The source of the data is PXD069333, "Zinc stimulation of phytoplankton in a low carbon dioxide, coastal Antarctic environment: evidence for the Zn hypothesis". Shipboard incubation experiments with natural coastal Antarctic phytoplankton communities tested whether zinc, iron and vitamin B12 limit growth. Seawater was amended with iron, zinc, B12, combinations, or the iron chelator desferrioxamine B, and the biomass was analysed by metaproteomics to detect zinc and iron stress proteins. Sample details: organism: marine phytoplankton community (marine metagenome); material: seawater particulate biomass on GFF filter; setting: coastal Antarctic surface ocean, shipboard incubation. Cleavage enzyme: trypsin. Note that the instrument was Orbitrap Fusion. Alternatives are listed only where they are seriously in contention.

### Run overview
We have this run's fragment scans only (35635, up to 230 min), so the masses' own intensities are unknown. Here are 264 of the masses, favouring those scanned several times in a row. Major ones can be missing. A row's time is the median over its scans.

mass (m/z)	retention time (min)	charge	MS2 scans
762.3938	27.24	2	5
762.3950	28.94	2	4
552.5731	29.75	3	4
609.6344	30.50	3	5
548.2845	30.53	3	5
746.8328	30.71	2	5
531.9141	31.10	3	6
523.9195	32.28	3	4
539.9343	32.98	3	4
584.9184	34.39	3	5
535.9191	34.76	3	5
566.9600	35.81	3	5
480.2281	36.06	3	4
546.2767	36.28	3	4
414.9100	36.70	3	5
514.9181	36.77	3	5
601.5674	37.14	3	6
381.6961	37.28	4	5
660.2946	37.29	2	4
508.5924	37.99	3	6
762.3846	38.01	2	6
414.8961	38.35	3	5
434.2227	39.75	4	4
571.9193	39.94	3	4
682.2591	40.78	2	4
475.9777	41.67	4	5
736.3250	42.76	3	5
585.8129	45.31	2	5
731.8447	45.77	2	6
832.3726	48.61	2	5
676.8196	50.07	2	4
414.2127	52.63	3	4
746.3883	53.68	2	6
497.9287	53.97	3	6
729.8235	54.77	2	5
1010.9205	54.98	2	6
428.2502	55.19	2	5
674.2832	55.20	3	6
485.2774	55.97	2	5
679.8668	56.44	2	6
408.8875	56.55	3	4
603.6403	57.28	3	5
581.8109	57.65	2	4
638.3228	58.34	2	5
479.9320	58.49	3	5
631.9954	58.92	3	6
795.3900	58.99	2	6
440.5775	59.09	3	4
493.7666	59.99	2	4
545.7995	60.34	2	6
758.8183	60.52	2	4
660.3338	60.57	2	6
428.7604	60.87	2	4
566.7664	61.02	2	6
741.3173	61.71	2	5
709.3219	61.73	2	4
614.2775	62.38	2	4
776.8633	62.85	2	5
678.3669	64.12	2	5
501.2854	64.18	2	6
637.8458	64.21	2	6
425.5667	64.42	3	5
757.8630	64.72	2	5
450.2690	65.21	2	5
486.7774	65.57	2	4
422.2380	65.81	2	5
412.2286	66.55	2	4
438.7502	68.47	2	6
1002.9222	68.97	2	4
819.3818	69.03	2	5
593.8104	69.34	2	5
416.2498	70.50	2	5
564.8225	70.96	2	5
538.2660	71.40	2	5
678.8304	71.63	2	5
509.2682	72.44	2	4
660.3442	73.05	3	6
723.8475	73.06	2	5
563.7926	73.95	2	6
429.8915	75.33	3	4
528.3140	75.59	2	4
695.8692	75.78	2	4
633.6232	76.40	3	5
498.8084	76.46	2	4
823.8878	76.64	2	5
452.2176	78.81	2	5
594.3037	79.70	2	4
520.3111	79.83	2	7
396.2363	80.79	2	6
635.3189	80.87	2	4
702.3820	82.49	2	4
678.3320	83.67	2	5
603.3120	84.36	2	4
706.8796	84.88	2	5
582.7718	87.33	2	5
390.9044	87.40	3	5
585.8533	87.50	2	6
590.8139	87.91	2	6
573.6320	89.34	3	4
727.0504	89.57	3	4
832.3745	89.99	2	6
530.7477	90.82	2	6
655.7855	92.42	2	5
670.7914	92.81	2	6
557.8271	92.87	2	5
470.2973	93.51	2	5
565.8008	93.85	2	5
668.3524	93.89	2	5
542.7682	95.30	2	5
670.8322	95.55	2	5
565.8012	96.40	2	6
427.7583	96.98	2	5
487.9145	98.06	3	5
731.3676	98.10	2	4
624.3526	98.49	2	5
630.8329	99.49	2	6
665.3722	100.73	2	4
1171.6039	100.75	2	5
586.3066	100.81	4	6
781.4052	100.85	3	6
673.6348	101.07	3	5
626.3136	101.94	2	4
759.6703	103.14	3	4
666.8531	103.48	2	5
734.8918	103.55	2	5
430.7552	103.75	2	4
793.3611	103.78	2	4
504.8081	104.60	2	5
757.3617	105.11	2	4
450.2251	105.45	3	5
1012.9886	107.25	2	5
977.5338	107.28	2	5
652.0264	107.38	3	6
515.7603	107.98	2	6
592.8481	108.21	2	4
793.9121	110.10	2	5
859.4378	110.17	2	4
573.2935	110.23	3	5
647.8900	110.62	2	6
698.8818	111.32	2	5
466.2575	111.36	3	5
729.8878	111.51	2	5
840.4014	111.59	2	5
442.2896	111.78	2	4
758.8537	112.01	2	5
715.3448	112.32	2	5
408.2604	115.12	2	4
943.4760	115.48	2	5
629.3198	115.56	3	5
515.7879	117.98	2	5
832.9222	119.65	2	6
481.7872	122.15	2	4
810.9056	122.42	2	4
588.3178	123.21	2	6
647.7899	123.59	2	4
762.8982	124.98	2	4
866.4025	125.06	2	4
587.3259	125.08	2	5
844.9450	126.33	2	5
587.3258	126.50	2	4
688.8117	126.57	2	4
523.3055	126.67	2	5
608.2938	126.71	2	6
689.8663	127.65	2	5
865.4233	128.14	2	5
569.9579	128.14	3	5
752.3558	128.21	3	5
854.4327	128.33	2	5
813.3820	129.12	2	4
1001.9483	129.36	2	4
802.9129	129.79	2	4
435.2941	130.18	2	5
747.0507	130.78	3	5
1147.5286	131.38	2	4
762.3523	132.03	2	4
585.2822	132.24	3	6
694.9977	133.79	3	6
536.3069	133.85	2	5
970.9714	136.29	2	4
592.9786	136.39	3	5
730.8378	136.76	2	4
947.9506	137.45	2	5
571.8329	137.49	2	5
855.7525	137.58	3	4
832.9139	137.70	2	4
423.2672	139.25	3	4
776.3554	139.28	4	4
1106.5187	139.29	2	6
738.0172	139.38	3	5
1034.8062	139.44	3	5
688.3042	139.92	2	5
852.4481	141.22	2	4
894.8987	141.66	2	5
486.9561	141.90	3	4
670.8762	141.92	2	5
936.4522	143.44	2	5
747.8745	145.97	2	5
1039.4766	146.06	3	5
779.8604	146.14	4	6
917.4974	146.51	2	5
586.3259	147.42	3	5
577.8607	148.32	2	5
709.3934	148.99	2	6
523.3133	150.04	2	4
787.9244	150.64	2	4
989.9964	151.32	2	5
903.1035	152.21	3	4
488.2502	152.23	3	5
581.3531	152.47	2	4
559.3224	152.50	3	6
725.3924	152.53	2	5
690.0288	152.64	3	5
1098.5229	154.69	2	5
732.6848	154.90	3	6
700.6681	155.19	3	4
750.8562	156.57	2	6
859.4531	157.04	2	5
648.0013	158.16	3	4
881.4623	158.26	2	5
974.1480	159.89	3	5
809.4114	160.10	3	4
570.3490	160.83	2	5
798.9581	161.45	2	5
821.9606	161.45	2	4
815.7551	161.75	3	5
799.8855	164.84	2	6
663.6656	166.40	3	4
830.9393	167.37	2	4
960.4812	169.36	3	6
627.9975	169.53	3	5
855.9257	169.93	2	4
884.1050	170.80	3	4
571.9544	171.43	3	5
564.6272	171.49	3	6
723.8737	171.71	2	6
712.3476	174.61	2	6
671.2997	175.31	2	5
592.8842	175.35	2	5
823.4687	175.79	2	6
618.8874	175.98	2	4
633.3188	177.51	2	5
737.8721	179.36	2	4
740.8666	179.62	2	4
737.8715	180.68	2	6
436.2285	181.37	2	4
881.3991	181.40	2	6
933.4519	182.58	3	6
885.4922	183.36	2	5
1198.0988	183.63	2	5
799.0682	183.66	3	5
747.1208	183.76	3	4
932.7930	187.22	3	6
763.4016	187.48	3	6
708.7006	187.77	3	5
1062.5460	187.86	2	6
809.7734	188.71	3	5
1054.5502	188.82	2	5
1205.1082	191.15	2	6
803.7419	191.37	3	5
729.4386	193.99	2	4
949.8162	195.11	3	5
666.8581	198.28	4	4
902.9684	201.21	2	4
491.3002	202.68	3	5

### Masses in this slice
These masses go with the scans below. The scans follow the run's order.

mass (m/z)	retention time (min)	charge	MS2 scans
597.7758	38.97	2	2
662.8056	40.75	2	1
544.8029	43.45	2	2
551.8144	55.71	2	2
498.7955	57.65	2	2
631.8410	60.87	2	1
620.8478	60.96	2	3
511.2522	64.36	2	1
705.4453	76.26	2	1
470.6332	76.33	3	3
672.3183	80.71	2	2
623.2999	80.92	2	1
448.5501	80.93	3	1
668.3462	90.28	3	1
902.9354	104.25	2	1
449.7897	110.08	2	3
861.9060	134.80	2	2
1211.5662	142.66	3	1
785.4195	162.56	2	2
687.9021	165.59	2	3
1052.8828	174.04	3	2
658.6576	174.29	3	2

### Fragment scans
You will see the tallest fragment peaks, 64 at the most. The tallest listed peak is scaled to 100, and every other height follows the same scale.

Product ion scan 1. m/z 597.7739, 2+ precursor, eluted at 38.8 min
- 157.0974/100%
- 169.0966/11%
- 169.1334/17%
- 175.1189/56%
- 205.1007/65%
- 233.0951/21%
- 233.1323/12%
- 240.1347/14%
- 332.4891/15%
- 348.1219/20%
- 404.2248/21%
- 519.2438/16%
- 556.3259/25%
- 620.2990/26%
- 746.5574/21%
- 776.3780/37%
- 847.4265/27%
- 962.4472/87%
Labelled peaks: int. GV at 157.0974; y1 at 175.1189; a2 at 205.1007; b2 at 233.0951; b3 at 348.1219; y4 at 404.2248; y6 at 620.2990; y9 at 847.4265; y10 at 962.4472
Top hit: TMDAGVTDAASR
P(correct): 0.99

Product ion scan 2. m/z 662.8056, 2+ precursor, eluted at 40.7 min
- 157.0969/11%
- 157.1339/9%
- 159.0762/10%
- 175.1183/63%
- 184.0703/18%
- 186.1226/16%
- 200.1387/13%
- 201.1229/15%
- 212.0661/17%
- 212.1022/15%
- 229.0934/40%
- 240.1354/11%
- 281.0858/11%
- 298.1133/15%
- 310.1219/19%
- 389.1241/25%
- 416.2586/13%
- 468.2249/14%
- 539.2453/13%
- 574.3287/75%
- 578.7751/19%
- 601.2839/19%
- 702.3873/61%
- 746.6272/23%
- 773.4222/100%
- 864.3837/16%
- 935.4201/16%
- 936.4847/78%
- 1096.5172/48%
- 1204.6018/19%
Labelled peaks: int. SA at 159.0762; y1 at 175.1183; b2-NH3 at 212.0661; b2 at 229.0934; b3 at 389.1241; y3 at 416.2586; y5 at 574.3287; y6 at 702.3873; y7 at 773.4222; y8 at 936.4847; y9 at 1096.5172
Top hit: NNC(cam)YAQSAQIR
P(correct): 0.99

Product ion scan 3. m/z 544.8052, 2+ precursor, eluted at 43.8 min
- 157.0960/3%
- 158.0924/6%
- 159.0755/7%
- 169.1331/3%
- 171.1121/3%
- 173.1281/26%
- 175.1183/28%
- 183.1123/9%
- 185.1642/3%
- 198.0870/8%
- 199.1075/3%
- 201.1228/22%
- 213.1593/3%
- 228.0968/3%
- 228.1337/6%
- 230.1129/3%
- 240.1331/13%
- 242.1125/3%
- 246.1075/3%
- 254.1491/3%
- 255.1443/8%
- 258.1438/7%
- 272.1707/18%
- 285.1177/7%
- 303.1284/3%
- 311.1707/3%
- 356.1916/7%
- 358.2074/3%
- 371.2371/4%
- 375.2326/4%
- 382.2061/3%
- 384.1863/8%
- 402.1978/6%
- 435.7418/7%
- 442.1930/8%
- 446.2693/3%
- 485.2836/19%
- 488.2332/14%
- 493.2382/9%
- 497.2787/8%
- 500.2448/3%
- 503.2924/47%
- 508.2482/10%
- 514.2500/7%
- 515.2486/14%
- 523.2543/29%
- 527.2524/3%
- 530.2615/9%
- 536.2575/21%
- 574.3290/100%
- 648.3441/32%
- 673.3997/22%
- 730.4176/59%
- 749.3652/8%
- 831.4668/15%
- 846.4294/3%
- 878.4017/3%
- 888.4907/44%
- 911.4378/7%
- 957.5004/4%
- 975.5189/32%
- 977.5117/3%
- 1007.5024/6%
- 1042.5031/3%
Labelled peaks: int. GV at 157.0960; y1-NH3 at 158.0924; int. GT at 159.0755; int. VA at 171.1121; a2 at 173.1281; y1 at 175.1183; b2-H2O at 183.1123; b2 at 201.1228; int. SGT-H2O at 228.0968; int. GVA at 228.1337; int. GAT at 230.1129; b3-H2O at 240.1331; int. SGT at 246.1075; b3 at 258.1438; int. SGTG at 303.1284; y3-NH3 at 358.2074; y3 at 375.2326; y10-H2O²⁺ at 435.7418; y4 at 446.2693; y5-H2O at 485.2836; y5 at 503.2924; y6 at 574.3290; y7 at 673.3997; y8 at 730.4176; y9 at 831.4668; y10 at 888.4907; y11-H2O at 957.5004; y11 at 975.5189
Top hit: LSGTGVAGATVR
P(correct): 0.99

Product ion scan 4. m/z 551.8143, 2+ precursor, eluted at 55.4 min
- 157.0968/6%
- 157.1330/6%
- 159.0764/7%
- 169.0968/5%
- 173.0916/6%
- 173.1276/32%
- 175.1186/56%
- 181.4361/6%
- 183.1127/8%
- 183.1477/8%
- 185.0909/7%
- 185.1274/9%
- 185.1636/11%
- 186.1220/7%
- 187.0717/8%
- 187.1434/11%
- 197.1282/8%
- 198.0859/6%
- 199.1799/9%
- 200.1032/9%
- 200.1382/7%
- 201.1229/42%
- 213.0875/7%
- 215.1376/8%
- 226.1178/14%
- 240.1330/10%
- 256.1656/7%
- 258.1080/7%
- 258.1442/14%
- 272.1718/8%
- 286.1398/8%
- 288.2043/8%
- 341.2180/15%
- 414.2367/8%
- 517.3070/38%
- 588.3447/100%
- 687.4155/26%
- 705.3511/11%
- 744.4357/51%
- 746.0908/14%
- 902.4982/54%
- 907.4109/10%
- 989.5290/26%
Against scan 3, the neutral mass is about 14.02 Da heavier. Shared peaks include scan 3's b2 and b3. Shifted by that mass: that scan's y5 to 517.3070, y6 to 588.3447, y7 to 687.4155, y8 to 744.4357, y10 to 902.4982.
Labelled peaks: int. GV at 157.0968; int. GT at 159.0764; int. AT at 173.0916; a2 at 173.1276; b2-H2O at 183.1127; int. AGA at 200.1032; b2 at 201.1229; b3-H2O at 240.1330; b3 at 258.1442; y2 at 288.2043; y9-H2O²⁺ at 414.2367; y5 at 517.3070; y6 at 588.3447; y7 at 687.4155; y8 at 744.4357; y10 at 902.4982; y11 at 989.5290
Top hit: LSGTGVAGATVR(me)
P(correct): 0.75

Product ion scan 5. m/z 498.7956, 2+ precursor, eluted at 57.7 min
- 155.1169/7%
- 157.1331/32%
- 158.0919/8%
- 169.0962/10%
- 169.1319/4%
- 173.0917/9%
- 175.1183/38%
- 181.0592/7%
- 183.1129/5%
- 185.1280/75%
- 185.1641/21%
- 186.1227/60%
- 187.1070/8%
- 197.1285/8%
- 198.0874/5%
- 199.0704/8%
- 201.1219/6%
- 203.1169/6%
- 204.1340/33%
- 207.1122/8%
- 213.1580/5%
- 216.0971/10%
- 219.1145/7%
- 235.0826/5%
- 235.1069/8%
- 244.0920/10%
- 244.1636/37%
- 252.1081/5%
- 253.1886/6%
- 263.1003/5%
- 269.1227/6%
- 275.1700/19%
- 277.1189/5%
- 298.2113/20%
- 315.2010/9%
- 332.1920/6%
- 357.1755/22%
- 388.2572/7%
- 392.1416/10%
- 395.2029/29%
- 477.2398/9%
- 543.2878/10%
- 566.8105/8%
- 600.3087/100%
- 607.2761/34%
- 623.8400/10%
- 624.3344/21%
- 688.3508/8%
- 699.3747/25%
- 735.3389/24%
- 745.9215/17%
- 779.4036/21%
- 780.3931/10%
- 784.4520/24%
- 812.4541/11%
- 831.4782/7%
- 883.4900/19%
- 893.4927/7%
Labelled peaks: a2 at 157.1331; b2 at 185.1280; y2-H2O at 186.1227; y2-NH3 at 187.1070; y2 at 204.1340; int. GPN at 269.1227; y3 at 275.1700; b3 at 298.2113; y4 at 332.1920; y6 at 543.2878; y7 at 600.3087; y8 at 699.3747; y9 at 812.4541; y10 at 883.4900
Top hit: IAIVGPNGAGK
P(correct): 0.25
Other candidates: IALVGPNGAGK (0.25); LALVGPNGAGK (0.25)
Leucine and isoleucine cannot be told apart here.

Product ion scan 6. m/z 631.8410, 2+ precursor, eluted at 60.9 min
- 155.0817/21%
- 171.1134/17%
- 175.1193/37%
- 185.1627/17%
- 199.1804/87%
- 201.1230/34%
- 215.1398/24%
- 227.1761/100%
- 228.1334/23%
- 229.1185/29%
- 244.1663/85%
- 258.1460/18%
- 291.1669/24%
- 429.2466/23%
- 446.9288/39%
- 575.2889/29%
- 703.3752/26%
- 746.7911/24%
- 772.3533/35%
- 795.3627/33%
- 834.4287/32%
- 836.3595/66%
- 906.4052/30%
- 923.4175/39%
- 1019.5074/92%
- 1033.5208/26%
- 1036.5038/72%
Labelled peaks: a2 at 199.1804; b2 at 227.1761; y2 at 244.1663; y4 at 429.2466; y10²⁺ at 575.2889; y7 at 795.3627; b7 at 834.4287; y8-NH3 at 906.4052; y8 at 923.4175; b9 at 1019.5074; y9 at 1036.5038
Top hit: LLIQTQDANPK with a sodium ion in place of a proton (+21.982 Da) (unlocalised)
P(correct): 0.90

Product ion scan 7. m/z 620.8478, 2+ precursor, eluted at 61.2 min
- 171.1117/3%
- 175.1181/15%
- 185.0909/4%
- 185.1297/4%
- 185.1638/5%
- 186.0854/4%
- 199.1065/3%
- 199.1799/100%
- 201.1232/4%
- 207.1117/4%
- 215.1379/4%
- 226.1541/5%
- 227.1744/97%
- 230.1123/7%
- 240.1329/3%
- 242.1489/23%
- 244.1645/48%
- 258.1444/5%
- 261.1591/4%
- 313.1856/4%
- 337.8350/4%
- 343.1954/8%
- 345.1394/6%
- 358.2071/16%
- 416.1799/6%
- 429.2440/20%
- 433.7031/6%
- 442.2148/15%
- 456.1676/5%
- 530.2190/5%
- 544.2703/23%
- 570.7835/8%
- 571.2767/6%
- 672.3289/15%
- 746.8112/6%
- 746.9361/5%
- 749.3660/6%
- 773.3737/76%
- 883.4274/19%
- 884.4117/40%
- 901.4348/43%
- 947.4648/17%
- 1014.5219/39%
Compared with scan 6, this peptide measures about 21.99 Da lighter. The peaks in common include that scan's b2, y2 and y4. Shifted by that mass: that scan's y7 to 773.3737, y8 to 901.4348, y9 to 1014.5219.
Labelled peaks: int. AN at 186.0854; a2 at 199.1799; y2-H2O at 226.1541; b2 at 227.1744; int. QT at 230.1123; int. IQ at 242.1489; y2 at 244.1645; int. IQT at 343.1954; int. TQD at 345.1394; y3 at 358.2071; y4 at 429.2440; y8-H2O²⁺ at 442.2148; y5 at 544.2703; y6 at 672.3289; y7 at 773.3737; y8-H2O at 883.4274; y8-NH3 at 884.4117; y8 at 901.4348; y9 at 1014.5219
Top hit: LLIQTQDANPK
P(correct): 0.99

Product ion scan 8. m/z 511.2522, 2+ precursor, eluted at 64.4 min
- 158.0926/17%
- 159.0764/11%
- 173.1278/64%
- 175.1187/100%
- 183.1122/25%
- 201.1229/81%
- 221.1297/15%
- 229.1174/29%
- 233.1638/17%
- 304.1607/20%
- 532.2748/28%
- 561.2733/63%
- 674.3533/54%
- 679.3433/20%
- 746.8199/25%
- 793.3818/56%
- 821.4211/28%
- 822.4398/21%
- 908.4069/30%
Labelled peaks: none made
Top hit: no reliable match

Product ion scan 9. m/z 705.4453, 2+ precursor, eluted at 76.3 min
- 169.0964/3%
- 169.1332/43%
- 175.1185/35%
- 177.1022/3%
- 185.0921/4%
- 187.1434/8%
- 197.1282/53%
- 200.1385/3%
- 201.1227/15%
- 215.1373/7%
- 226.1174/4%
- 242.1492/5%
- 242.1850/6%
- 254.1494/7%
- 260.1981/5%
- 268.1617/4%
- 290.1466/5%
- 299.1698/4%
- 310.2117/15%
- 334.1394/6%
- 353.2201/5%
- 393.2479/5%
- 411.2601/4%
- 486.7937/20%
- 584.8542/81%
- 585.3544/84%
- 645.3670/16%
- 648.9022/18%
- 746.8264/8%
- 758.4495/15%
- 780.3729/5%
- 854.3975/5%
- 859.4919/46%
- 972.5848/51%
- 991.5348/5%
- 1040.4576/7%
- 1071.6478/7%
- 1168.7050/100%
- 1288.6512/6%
Labelled peaks: int. PV-CO at 169.1332; y1 at 175.1185; int. IT-CO at 187.1434; int. PV at 197.1282; int. IT at 215.1373; b2 at 242.1850; y2 at 290.1466; int. PVI at 310.2117; int. PVIT at 411.2601; y8²⁺ at 486.7937; y10²⁺ at 584.8542; y10²⁺ isotope at 585.3544; y5 at 645.3670; y11²⁺ at 648.9022; y6 at 758.4495; y7 at 859.4919; y8 at 972.5848; y9 at 1071.6478; y10 at 1168.7050
Top hit: IKPVITINKLDR
P(correct): 0.99

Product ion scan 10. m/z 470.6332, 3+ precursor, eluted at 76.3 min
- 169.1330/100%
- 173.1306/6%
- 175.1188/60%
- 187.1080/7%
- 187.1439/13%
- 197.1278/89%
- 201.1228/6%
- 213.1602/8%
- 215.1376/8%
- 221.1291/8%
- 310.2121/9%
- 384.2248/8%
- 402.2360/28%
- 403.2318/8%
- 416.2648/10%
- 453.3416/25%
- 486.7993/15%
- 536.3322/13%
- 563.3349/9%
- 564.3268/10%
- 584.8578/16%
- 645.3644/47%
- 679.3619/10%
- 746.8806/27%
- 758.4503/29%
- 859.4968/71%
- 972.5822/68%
Same neutral mass as scan 9, in a different charge state and at about the same time. Recurring here: scan 9's y1, y5, y6, y7, y8, y8²⁺ and y10²⁺.
Labelled peaks: int. PV-CO at 169.1330; y1 at 175.1188; int. IT-CO at 187.1439; int. PV at 197.1278; int. VI at 213.1602; int. IT at 215.1376; int. PVI at 310.2121; y3 at 403.2318; y8²⁺ at 486.7993; y9²⁺ at 536.3322; y10²⁺ at 584.8578; y5 at 645.3644; y6 at 758.4503; y7 at 859.4968; y8 at 972.5822
Top hit: IKPVITINKLDR
P(correct): 0.99

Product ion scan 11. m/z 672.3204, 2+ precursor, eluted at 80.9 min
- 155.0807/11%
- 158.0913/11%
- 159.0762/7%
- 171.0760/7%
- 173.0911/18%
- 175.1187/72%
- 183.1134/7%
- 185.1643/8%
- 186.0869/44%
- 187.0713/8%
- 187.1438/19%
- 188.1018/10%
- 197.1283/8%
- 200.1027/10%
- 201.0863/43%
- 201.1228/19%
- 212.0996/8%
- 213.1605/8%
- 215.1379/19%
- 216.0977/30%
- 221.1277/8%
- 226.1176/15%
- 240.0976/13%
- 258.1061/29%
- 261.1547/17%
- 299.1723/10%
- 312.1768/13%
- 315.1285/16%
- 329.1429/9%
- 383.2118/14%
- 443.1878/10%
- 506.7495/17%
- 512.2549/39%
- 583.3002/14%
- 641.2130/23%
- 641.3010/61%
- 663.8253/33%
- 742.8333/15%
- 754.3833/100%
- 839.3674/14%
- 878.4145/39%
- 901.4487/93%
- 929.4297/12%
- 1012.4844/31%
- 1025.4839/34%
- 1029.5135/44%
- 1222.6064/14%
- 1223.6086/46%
Labelled peaks: a3 at 158.0913; int. AE-CO at 173.0911; y1 at 175.1187; b3 at 186.0869; int. AE at 201.0863; int. EQ-H2O at 240.0976; int. EQ at 258.1061; y2 at 312.1768; b4 at 315.1285; int. AEQ at 329.1429; y3 at 383.2118; b5 at 443.1878; y8-NH3²⁺ at 506.7495; y4 at 512.2549; y5 at 641.3010; y6 at 754.3833; y7 at 901.4487; y8-NH3 at 1012.4844; y8 at 1029.5135
Top hit: GGAEQFLEEAHR
P(correct): 0.99

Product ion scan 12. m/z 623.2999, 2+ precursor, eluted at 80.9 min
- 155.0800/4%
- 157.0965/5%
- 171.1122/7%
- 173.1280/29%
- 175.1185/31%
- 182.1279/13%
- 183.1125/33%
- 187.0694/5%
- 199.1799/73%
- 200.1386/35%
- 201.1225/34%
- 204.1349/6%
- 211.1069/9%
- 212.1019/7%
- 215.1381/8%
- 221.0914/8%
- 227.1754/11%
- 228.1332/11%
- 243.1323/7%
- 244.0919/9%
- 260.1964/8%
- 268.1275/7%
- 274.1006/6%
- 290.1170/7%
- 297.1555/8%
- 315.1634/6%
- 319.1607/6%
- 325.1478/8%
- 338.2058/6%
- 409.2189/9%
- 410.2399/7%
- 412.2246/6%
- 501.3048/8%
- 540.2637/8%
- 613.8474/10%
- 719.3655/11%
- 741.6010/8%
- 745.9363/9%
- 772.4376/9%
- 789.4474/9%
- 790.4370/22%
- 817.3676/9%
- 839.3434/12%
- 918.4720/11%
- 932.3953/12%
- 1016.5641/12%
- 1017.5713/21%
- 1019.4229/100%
Labelled peaks: y1 at 175.1185; a2 at 199.1799; b2 at 227.1754; y3 at 409.2189; y4 at 540.2637; y6 at 817.3676; y7 at 932.3953; y8 at 1019.4229
Top hit: IISDNYMYAR
P(correct): 0.99

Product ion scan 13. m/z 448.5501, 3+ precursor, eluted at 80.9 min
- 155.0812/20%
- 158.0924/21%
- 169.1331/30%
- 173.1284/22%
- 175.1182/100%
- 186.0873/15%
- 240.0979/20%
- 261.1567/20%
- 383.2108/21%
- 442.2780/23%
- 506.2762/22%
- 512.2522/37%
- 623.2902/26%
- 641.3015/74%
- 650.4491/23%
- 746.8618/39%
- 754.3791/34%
The same neutral mass as scan 11, in a different charge state and at about the same time. Recurring here: scan 11's b3, y1, y3, y4, y5 and y6.
Labelled peaks: a3 at 158.0924; y1 at 175.1182; b3 at 186.0873; int. FL at 261.1567; y3 at 383.2108; y4 at 512.2522; y5-H2O at 623.2902; y5 at 641.3015; y6 at 754.3791
Top hit: GGAEQFLEEAHR
P(correct): 0.99

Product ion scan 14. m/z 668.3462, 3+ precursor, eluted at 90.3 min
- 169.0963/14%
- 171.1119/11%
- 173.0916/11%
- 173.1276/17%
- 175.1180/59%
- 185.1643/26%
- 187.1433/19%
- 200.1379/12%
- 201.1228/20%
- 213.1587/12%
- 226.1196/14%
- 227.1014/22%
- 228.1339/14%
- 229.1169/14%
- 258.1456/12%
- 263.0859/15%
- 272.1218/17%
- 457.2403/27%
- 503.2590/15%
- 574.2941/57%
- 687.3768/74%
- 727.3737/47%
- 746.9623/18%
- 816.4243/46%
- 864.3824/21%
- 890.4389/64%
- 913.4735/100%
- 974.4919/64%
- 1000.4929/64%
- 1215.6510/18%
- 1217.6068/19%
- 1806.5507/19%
Labelled peaks: int. LS-CO at 173.1276; y1 at 175.1180; int. VQ-CO at 200.1379; int. LS at 201.1228; int. PE at 227.1014; int. VQ at 228.1339; y8²⁺ at 457.2403; y4 at 503.2590; y5 at 574.2941; y6 at 687.3768; b7 at 727.3737; y7 at 816.4243; b8 at 890.4389; y8 at 913.4735; y9 at 1000.4929
Top hit: KVQADNAYLSPELAEQAR
P(correct): 0.99

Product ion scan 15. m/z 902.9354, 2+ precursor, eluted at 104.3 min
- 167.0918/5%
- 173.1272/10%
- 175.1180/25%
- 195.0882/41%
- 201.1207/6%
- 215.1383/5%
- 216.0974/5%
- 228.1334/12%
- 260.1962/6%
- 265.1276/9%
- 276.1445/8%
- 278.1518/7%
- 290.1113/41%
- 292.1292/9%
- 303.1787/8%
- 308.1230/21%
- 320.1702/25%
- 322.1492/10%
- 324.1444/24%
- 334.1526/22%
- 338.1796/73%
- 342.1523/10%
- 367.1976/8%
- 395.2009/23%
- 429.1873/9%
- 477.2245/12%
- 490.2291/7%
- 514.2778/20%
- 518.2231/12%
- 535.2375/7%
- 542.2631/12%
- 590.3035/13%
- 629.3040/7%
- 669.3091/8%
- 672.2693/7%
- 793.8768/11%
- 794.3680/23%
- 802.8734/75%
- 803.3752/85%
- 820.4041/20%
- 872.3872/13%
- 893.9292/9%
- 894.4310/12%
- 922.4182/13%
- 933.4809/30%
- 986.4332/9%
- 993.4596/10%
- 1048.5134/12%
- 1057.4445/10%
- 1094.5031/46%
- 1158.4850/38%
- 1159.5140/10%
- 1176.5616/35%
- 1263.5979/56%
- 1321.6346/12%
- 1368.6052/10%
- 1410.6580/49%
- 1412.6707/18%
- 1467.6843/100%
Labelled peaks: int. HG-CO at 167.0918; a2 at 173.1272; y1 at 175.1180; int. HG at 195.0882; b2 at 201.1207; int. LT at 215.1383; int. SGA at 216.0974; int. GFS at 292.1292; y2 at 303.1787; b3-H2O at 320.1702; b3 at 338.1796; int. HGF at 342.1523; b4 at 395.2009; int. HGFS at 429.1873; y3 at 477.2245; a5 at 514.2778; int. TEIC(pam) at 518.2231; b5 at 542.2631; y4 at 590.3035; b6 at 629.3040; y14-H2O²⁺ at 793.8768; y14-NH3²⁺ at 794.3680; y14²⁺ at 802.8734; y6-NH3 at 803.3752; y6 at 820.4041; b9 at 872.3872; p-H2O²⁺ at 893.9292; p-NH3²⁺ at 894.4310; y7 at 933.4809; y8 at 1048.5134; y10 at 1176.5616; y11 at 1263.5979; y12 at 1410.6580; y13 at 1467.6843
Top hit: TVHGFSGADLTEIC(pam)QR
P(correct): 0.90

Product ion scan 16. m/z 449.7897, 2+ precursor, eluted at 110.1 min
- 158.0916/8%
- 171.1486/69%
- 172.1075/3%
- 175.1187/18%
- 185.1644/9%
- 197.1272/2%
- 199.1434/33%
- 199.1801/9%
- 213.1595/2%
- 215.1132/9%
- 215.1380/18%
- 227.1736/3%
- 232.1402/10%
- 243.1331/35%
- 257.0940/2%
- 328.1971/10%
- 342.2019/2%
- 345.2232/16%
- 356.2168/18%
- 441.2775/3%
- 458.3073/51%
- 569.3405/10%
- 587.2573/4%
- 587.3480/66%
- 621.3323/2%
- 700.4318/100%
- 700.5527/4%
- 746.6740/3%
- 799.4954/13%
Labelled peaks: none made
Top hit: unidentified

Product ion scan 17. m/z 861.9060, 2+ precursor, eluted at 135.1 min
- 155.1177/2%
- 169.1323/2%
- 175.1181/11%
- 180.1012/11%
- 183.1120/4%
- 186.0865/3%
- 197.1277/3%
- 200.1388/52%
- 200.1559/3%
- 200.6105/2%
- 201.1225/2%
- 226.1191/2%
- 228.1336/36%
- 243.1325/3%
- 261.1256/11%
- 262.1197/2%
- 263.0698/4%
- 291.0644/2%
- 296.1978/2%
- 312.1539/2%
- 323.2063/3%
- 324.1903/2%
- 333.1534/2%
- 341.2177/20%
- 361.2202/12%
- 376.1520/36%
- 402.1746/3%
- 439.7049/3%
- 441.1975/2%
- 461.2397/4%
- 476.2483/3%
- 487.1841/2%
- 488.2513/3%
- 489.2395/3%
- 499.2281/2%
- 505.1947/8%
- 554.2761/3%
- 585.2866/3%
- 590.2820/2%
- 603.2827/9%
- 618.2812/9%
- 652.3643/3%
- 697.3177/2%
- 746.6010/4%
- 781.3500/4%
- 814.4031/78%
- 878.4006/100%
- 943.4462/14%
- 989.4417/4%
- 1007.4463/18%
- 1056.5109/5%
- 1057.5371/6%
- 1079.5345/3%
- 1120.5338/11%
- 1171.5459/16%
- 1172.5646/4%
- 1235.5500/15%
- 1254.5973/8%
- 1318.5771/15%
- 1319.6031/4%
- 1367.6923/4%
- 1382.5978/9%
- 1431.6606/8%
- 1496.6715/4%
Labelled peaks: y1 at 175.1181; a2 at 200.1388; b2 at 228.1336; int. LE at 243.1325; int. LM(ox) at 261.1256; int. M(ox)D at 263.0698; b3-H2O at 323.2063; b3-NH3 at 324.1903; b3 at 341.2177; y3 at 361.2202; int. LM(ox)D at 376.1520; y8²⁺ at 439.7049; y4 at 476.2483; b4 at 488.2513; int. ILM(ox)D at 489.2395; int. M(ox)DLE at 505.1947; b5 at 603.2827; y11²⁺ at 618.2812; b6-CH4SO at 652.3643; y7 at 781.3500; y8-CH4SO at 814.4031; y8 at 878.4006; y9-CH4SO at 943.4462; y9-H2O at 989.4417; y9 at 1007.4463; y10 at 1120.5338; y11 at 1235.5500; y12 at 1382.5978
Top hit: NILM(ox)DLEPGTM(ox)DSVR
P(correct): 0.99

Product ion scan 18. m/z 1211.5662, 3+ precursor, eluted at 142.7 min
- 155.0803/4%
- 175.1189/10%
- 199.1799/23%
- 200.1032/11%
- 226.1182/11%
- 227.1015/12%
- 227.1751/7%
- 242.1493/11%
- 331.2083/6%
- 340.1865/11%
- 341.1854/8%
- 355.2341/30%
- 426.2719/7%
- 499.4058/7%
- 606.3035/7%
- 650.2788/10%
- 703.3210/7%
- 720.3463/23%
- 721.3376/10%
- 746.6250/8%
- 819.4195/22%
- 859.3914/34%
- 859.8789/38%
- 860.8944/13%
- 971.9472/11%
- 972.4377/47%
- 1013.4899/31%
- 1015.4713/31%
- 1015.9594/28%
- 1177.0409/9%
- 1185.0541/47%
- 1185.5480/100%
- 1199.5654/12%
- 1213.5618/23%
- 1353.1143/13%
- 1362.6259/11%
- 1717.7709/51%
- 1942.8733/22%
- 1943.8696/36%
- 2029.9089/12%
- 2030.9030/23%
Labelled peaks: y1 at 175.1189; a2 at 199.1799; int. QA at 200.1032; int. PQ at 226.1182; int. PE at 227.1015; b2 at 227.1751; int. LQ at 242.1493; y3 at 331.2083; int. PEI at 340.1865; b3 at 355.2341; b4 at 426.2719; y5 at 606.3035; y6-NH3 at 703.3210; y6 at 720.3463; y7 at 819.4195; y14²⁺ at 859.3914; y16²⁺ at 971.9472; y9 at 1013.4899; y17²⁺ at 1015.4713; y20²⁺ at 1185.0541; y20²⁺ isotope at 1185.5480; y10 at 1199.5654; y11 at 1362.6259; y14 at 1717.7709; y16 at 1942.8733; y16 isotope at 1943.8696; y17 at 2029.9089; y17 isotope at 2030.9030
Top hit: ILQASTSEVYGDPEISPQPEEYWGHVNC(pam)TGVR
P(correct): 0.40

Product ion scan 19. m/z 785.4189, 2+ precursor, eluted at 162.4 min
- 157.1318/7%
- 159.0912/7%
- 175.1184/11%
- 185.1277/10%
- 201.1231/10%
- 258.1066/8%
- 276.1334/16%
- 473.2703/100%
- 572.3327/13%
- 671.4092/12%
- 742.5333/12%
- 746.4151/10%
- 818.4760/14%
Labelled peaks: a2 at 157.1318; b2 at 185.1277; y2-NH3 at 201.1231; int. QE at 258.1066; int. FQ at 276.1334; y5 at 473.2703; y6 at 572.3327; y7 at 671.4092; y8 at 818.4760
Top hit: LAFQEYFVVPTGAK
P(correct): 0.90

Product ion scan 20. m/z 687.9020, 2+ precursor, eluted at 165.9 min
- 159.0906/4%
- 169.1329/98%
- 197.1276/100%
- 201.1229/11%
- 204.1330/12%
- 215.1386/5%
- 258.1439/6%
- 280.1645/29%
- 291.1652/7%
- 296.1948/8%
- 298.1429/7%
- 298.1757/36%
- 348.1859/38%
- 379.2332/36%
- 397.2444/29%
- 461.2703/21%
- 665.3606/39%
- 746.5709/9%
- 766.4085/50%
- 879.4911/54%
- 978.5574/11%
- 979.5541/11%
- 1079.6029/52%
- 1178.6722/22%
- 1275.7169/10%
Labelled peaks: a2 at 169.1329; b2 at 197.1276; int. VT at 201.1229; y2 at 204.1330; int. LT at 215.1386; int. LGS at 258.1439; int. PVT-H2O at 280.1645; y3 at 291.1652; b3 at 296.1948; int. PVT at 298.1757; y4 at 348.1859; b4-H2O at 379.2332; b4 at 397.2444; y5 at 461.2703; y7 at 665.3606; y8 at 766.4085; y9 at 879.4911; y10 at 978.5574; y10 isotope at 979.5541; y11 at 1079.6029; y12 at 1178.6722; y13 at 1275.7169
Top hit: VPVTVLTGFLGSGK
P(correct): 0.50
Other candidates: VPVTVITGFLGSGK (0.50)
Leucine and isoleucine cannot be told apart here.

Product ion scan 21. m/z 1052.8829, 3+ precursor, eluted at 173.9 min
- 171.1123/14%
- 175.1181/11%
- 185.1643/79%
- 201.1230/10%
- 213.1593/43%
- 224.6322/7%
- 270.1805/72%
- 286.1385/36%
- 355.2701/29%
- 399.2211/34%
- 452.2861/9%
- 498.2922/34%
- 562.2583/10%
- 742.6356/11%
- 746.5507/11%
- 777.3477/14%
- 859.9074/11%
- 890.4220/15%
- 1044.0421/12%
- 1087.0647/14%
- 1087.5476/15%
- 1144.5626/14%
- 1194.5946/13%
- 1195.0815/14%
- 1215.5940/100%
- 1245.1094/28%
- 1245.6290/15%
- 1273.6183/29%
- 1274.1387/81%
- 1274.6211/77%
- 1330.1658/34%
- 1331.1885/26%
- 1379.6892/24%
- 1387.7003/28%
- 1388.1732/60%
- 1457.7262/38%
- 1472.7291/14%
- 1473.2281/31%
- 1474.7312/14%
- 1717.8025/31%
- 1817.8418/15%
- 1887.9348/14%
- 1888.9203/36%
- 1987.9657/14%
Labelled peaks: int. IG at 171.1123; y1 at 175.1181; a2 at 185.1643; b2 at 213.1593; b3 at 270.1805; int. GID at 286.1385; int. IGID at 399.2211; b5 at 498.2922; y5 at 562.2583; y7 at 777.3477; y8 at 890.4220; y21²⁺ at 1087.0647; y23²⁺ at 1194.5946; y11 at 1215.5940; y24²⁺ at 1245.1094; y25²⁺ at 1273.6183; y26²⁺ at 1330.1658; y27²⁺ at 1387.7003; y14 at 1457.7262; y29²⁺ at 1472.7291; y29²⁺ isotope at 1473.2281; y16 at 1717.8025; y18 at 1887.9348
Top hit: VIGIDLGTTNSVVAVMEGGKPEVITNSEGNR
P(correct): 0.99

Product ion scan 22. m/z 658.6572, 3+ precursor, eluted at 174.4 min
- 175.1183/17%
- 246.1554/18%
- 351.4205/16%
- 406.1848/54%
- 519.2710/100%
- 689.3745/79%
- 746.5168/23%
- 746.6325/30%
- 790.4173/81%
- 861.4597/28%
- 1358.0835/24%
Labelled peaks: y1 at 175.1183; y2 at 246.1554; y3 at 406.1848; y4 at 519.2710; y6 at 689.3745; y8 at 861.4597
Top hit: VGLTNYAAC(cam)YATGLLC(cam)AR
P(correct): 0.90

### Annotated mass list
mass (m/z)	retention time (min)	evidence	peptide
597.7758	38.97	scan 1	TMDAGVTDAASR
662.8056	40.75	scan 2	NNC(cam)YAQSAQIR
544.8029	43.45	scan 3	LSGTGVAGATVR
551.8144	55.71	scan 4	LSGTGVAGATVR(me) (uncertain)
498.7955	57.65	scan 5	IAIVGPNGAGK (only a guess)
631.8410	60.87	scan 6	LLIQTQDANPK with a sodium ion in place of a proton (+21.982 Da) (unlocalised)
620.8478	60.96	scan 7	LLIQTQDANPK
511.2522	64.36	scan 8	unknown
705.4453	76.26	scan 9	IKPVITINKLDR
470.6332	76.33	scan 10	IKPVITINKLDR
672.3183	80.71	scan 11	GGAEQFLEEAHR
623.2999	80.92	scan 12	IISDNYMYAR
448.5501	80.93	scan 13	GGAEQFLEEAHR
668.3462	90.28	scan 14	KVQADNAYLSPELAEQAR
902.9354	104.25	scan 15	TVHGFSGADLTEIC(pam)QR
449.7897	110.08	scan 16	unknown
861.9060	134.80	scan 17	NILM(ox)DLEPGTM(ox)DSVR
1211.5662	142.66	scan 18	ILQASTSEVYGDPEISPQPEEYWGHVNC(pam)TGVR (only a guess)
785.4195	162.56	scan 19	LAFQEYFVVPTGAK
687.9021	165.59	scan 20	VPVTVLTGFLGSGK (I or L uncertain)
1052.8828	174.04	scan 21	VIGIDLGTTNSVVAVMEGGKPEVITNSEGNR
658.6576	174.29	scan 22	VGLTNYAAC(cam)YATGLLC(cam)AR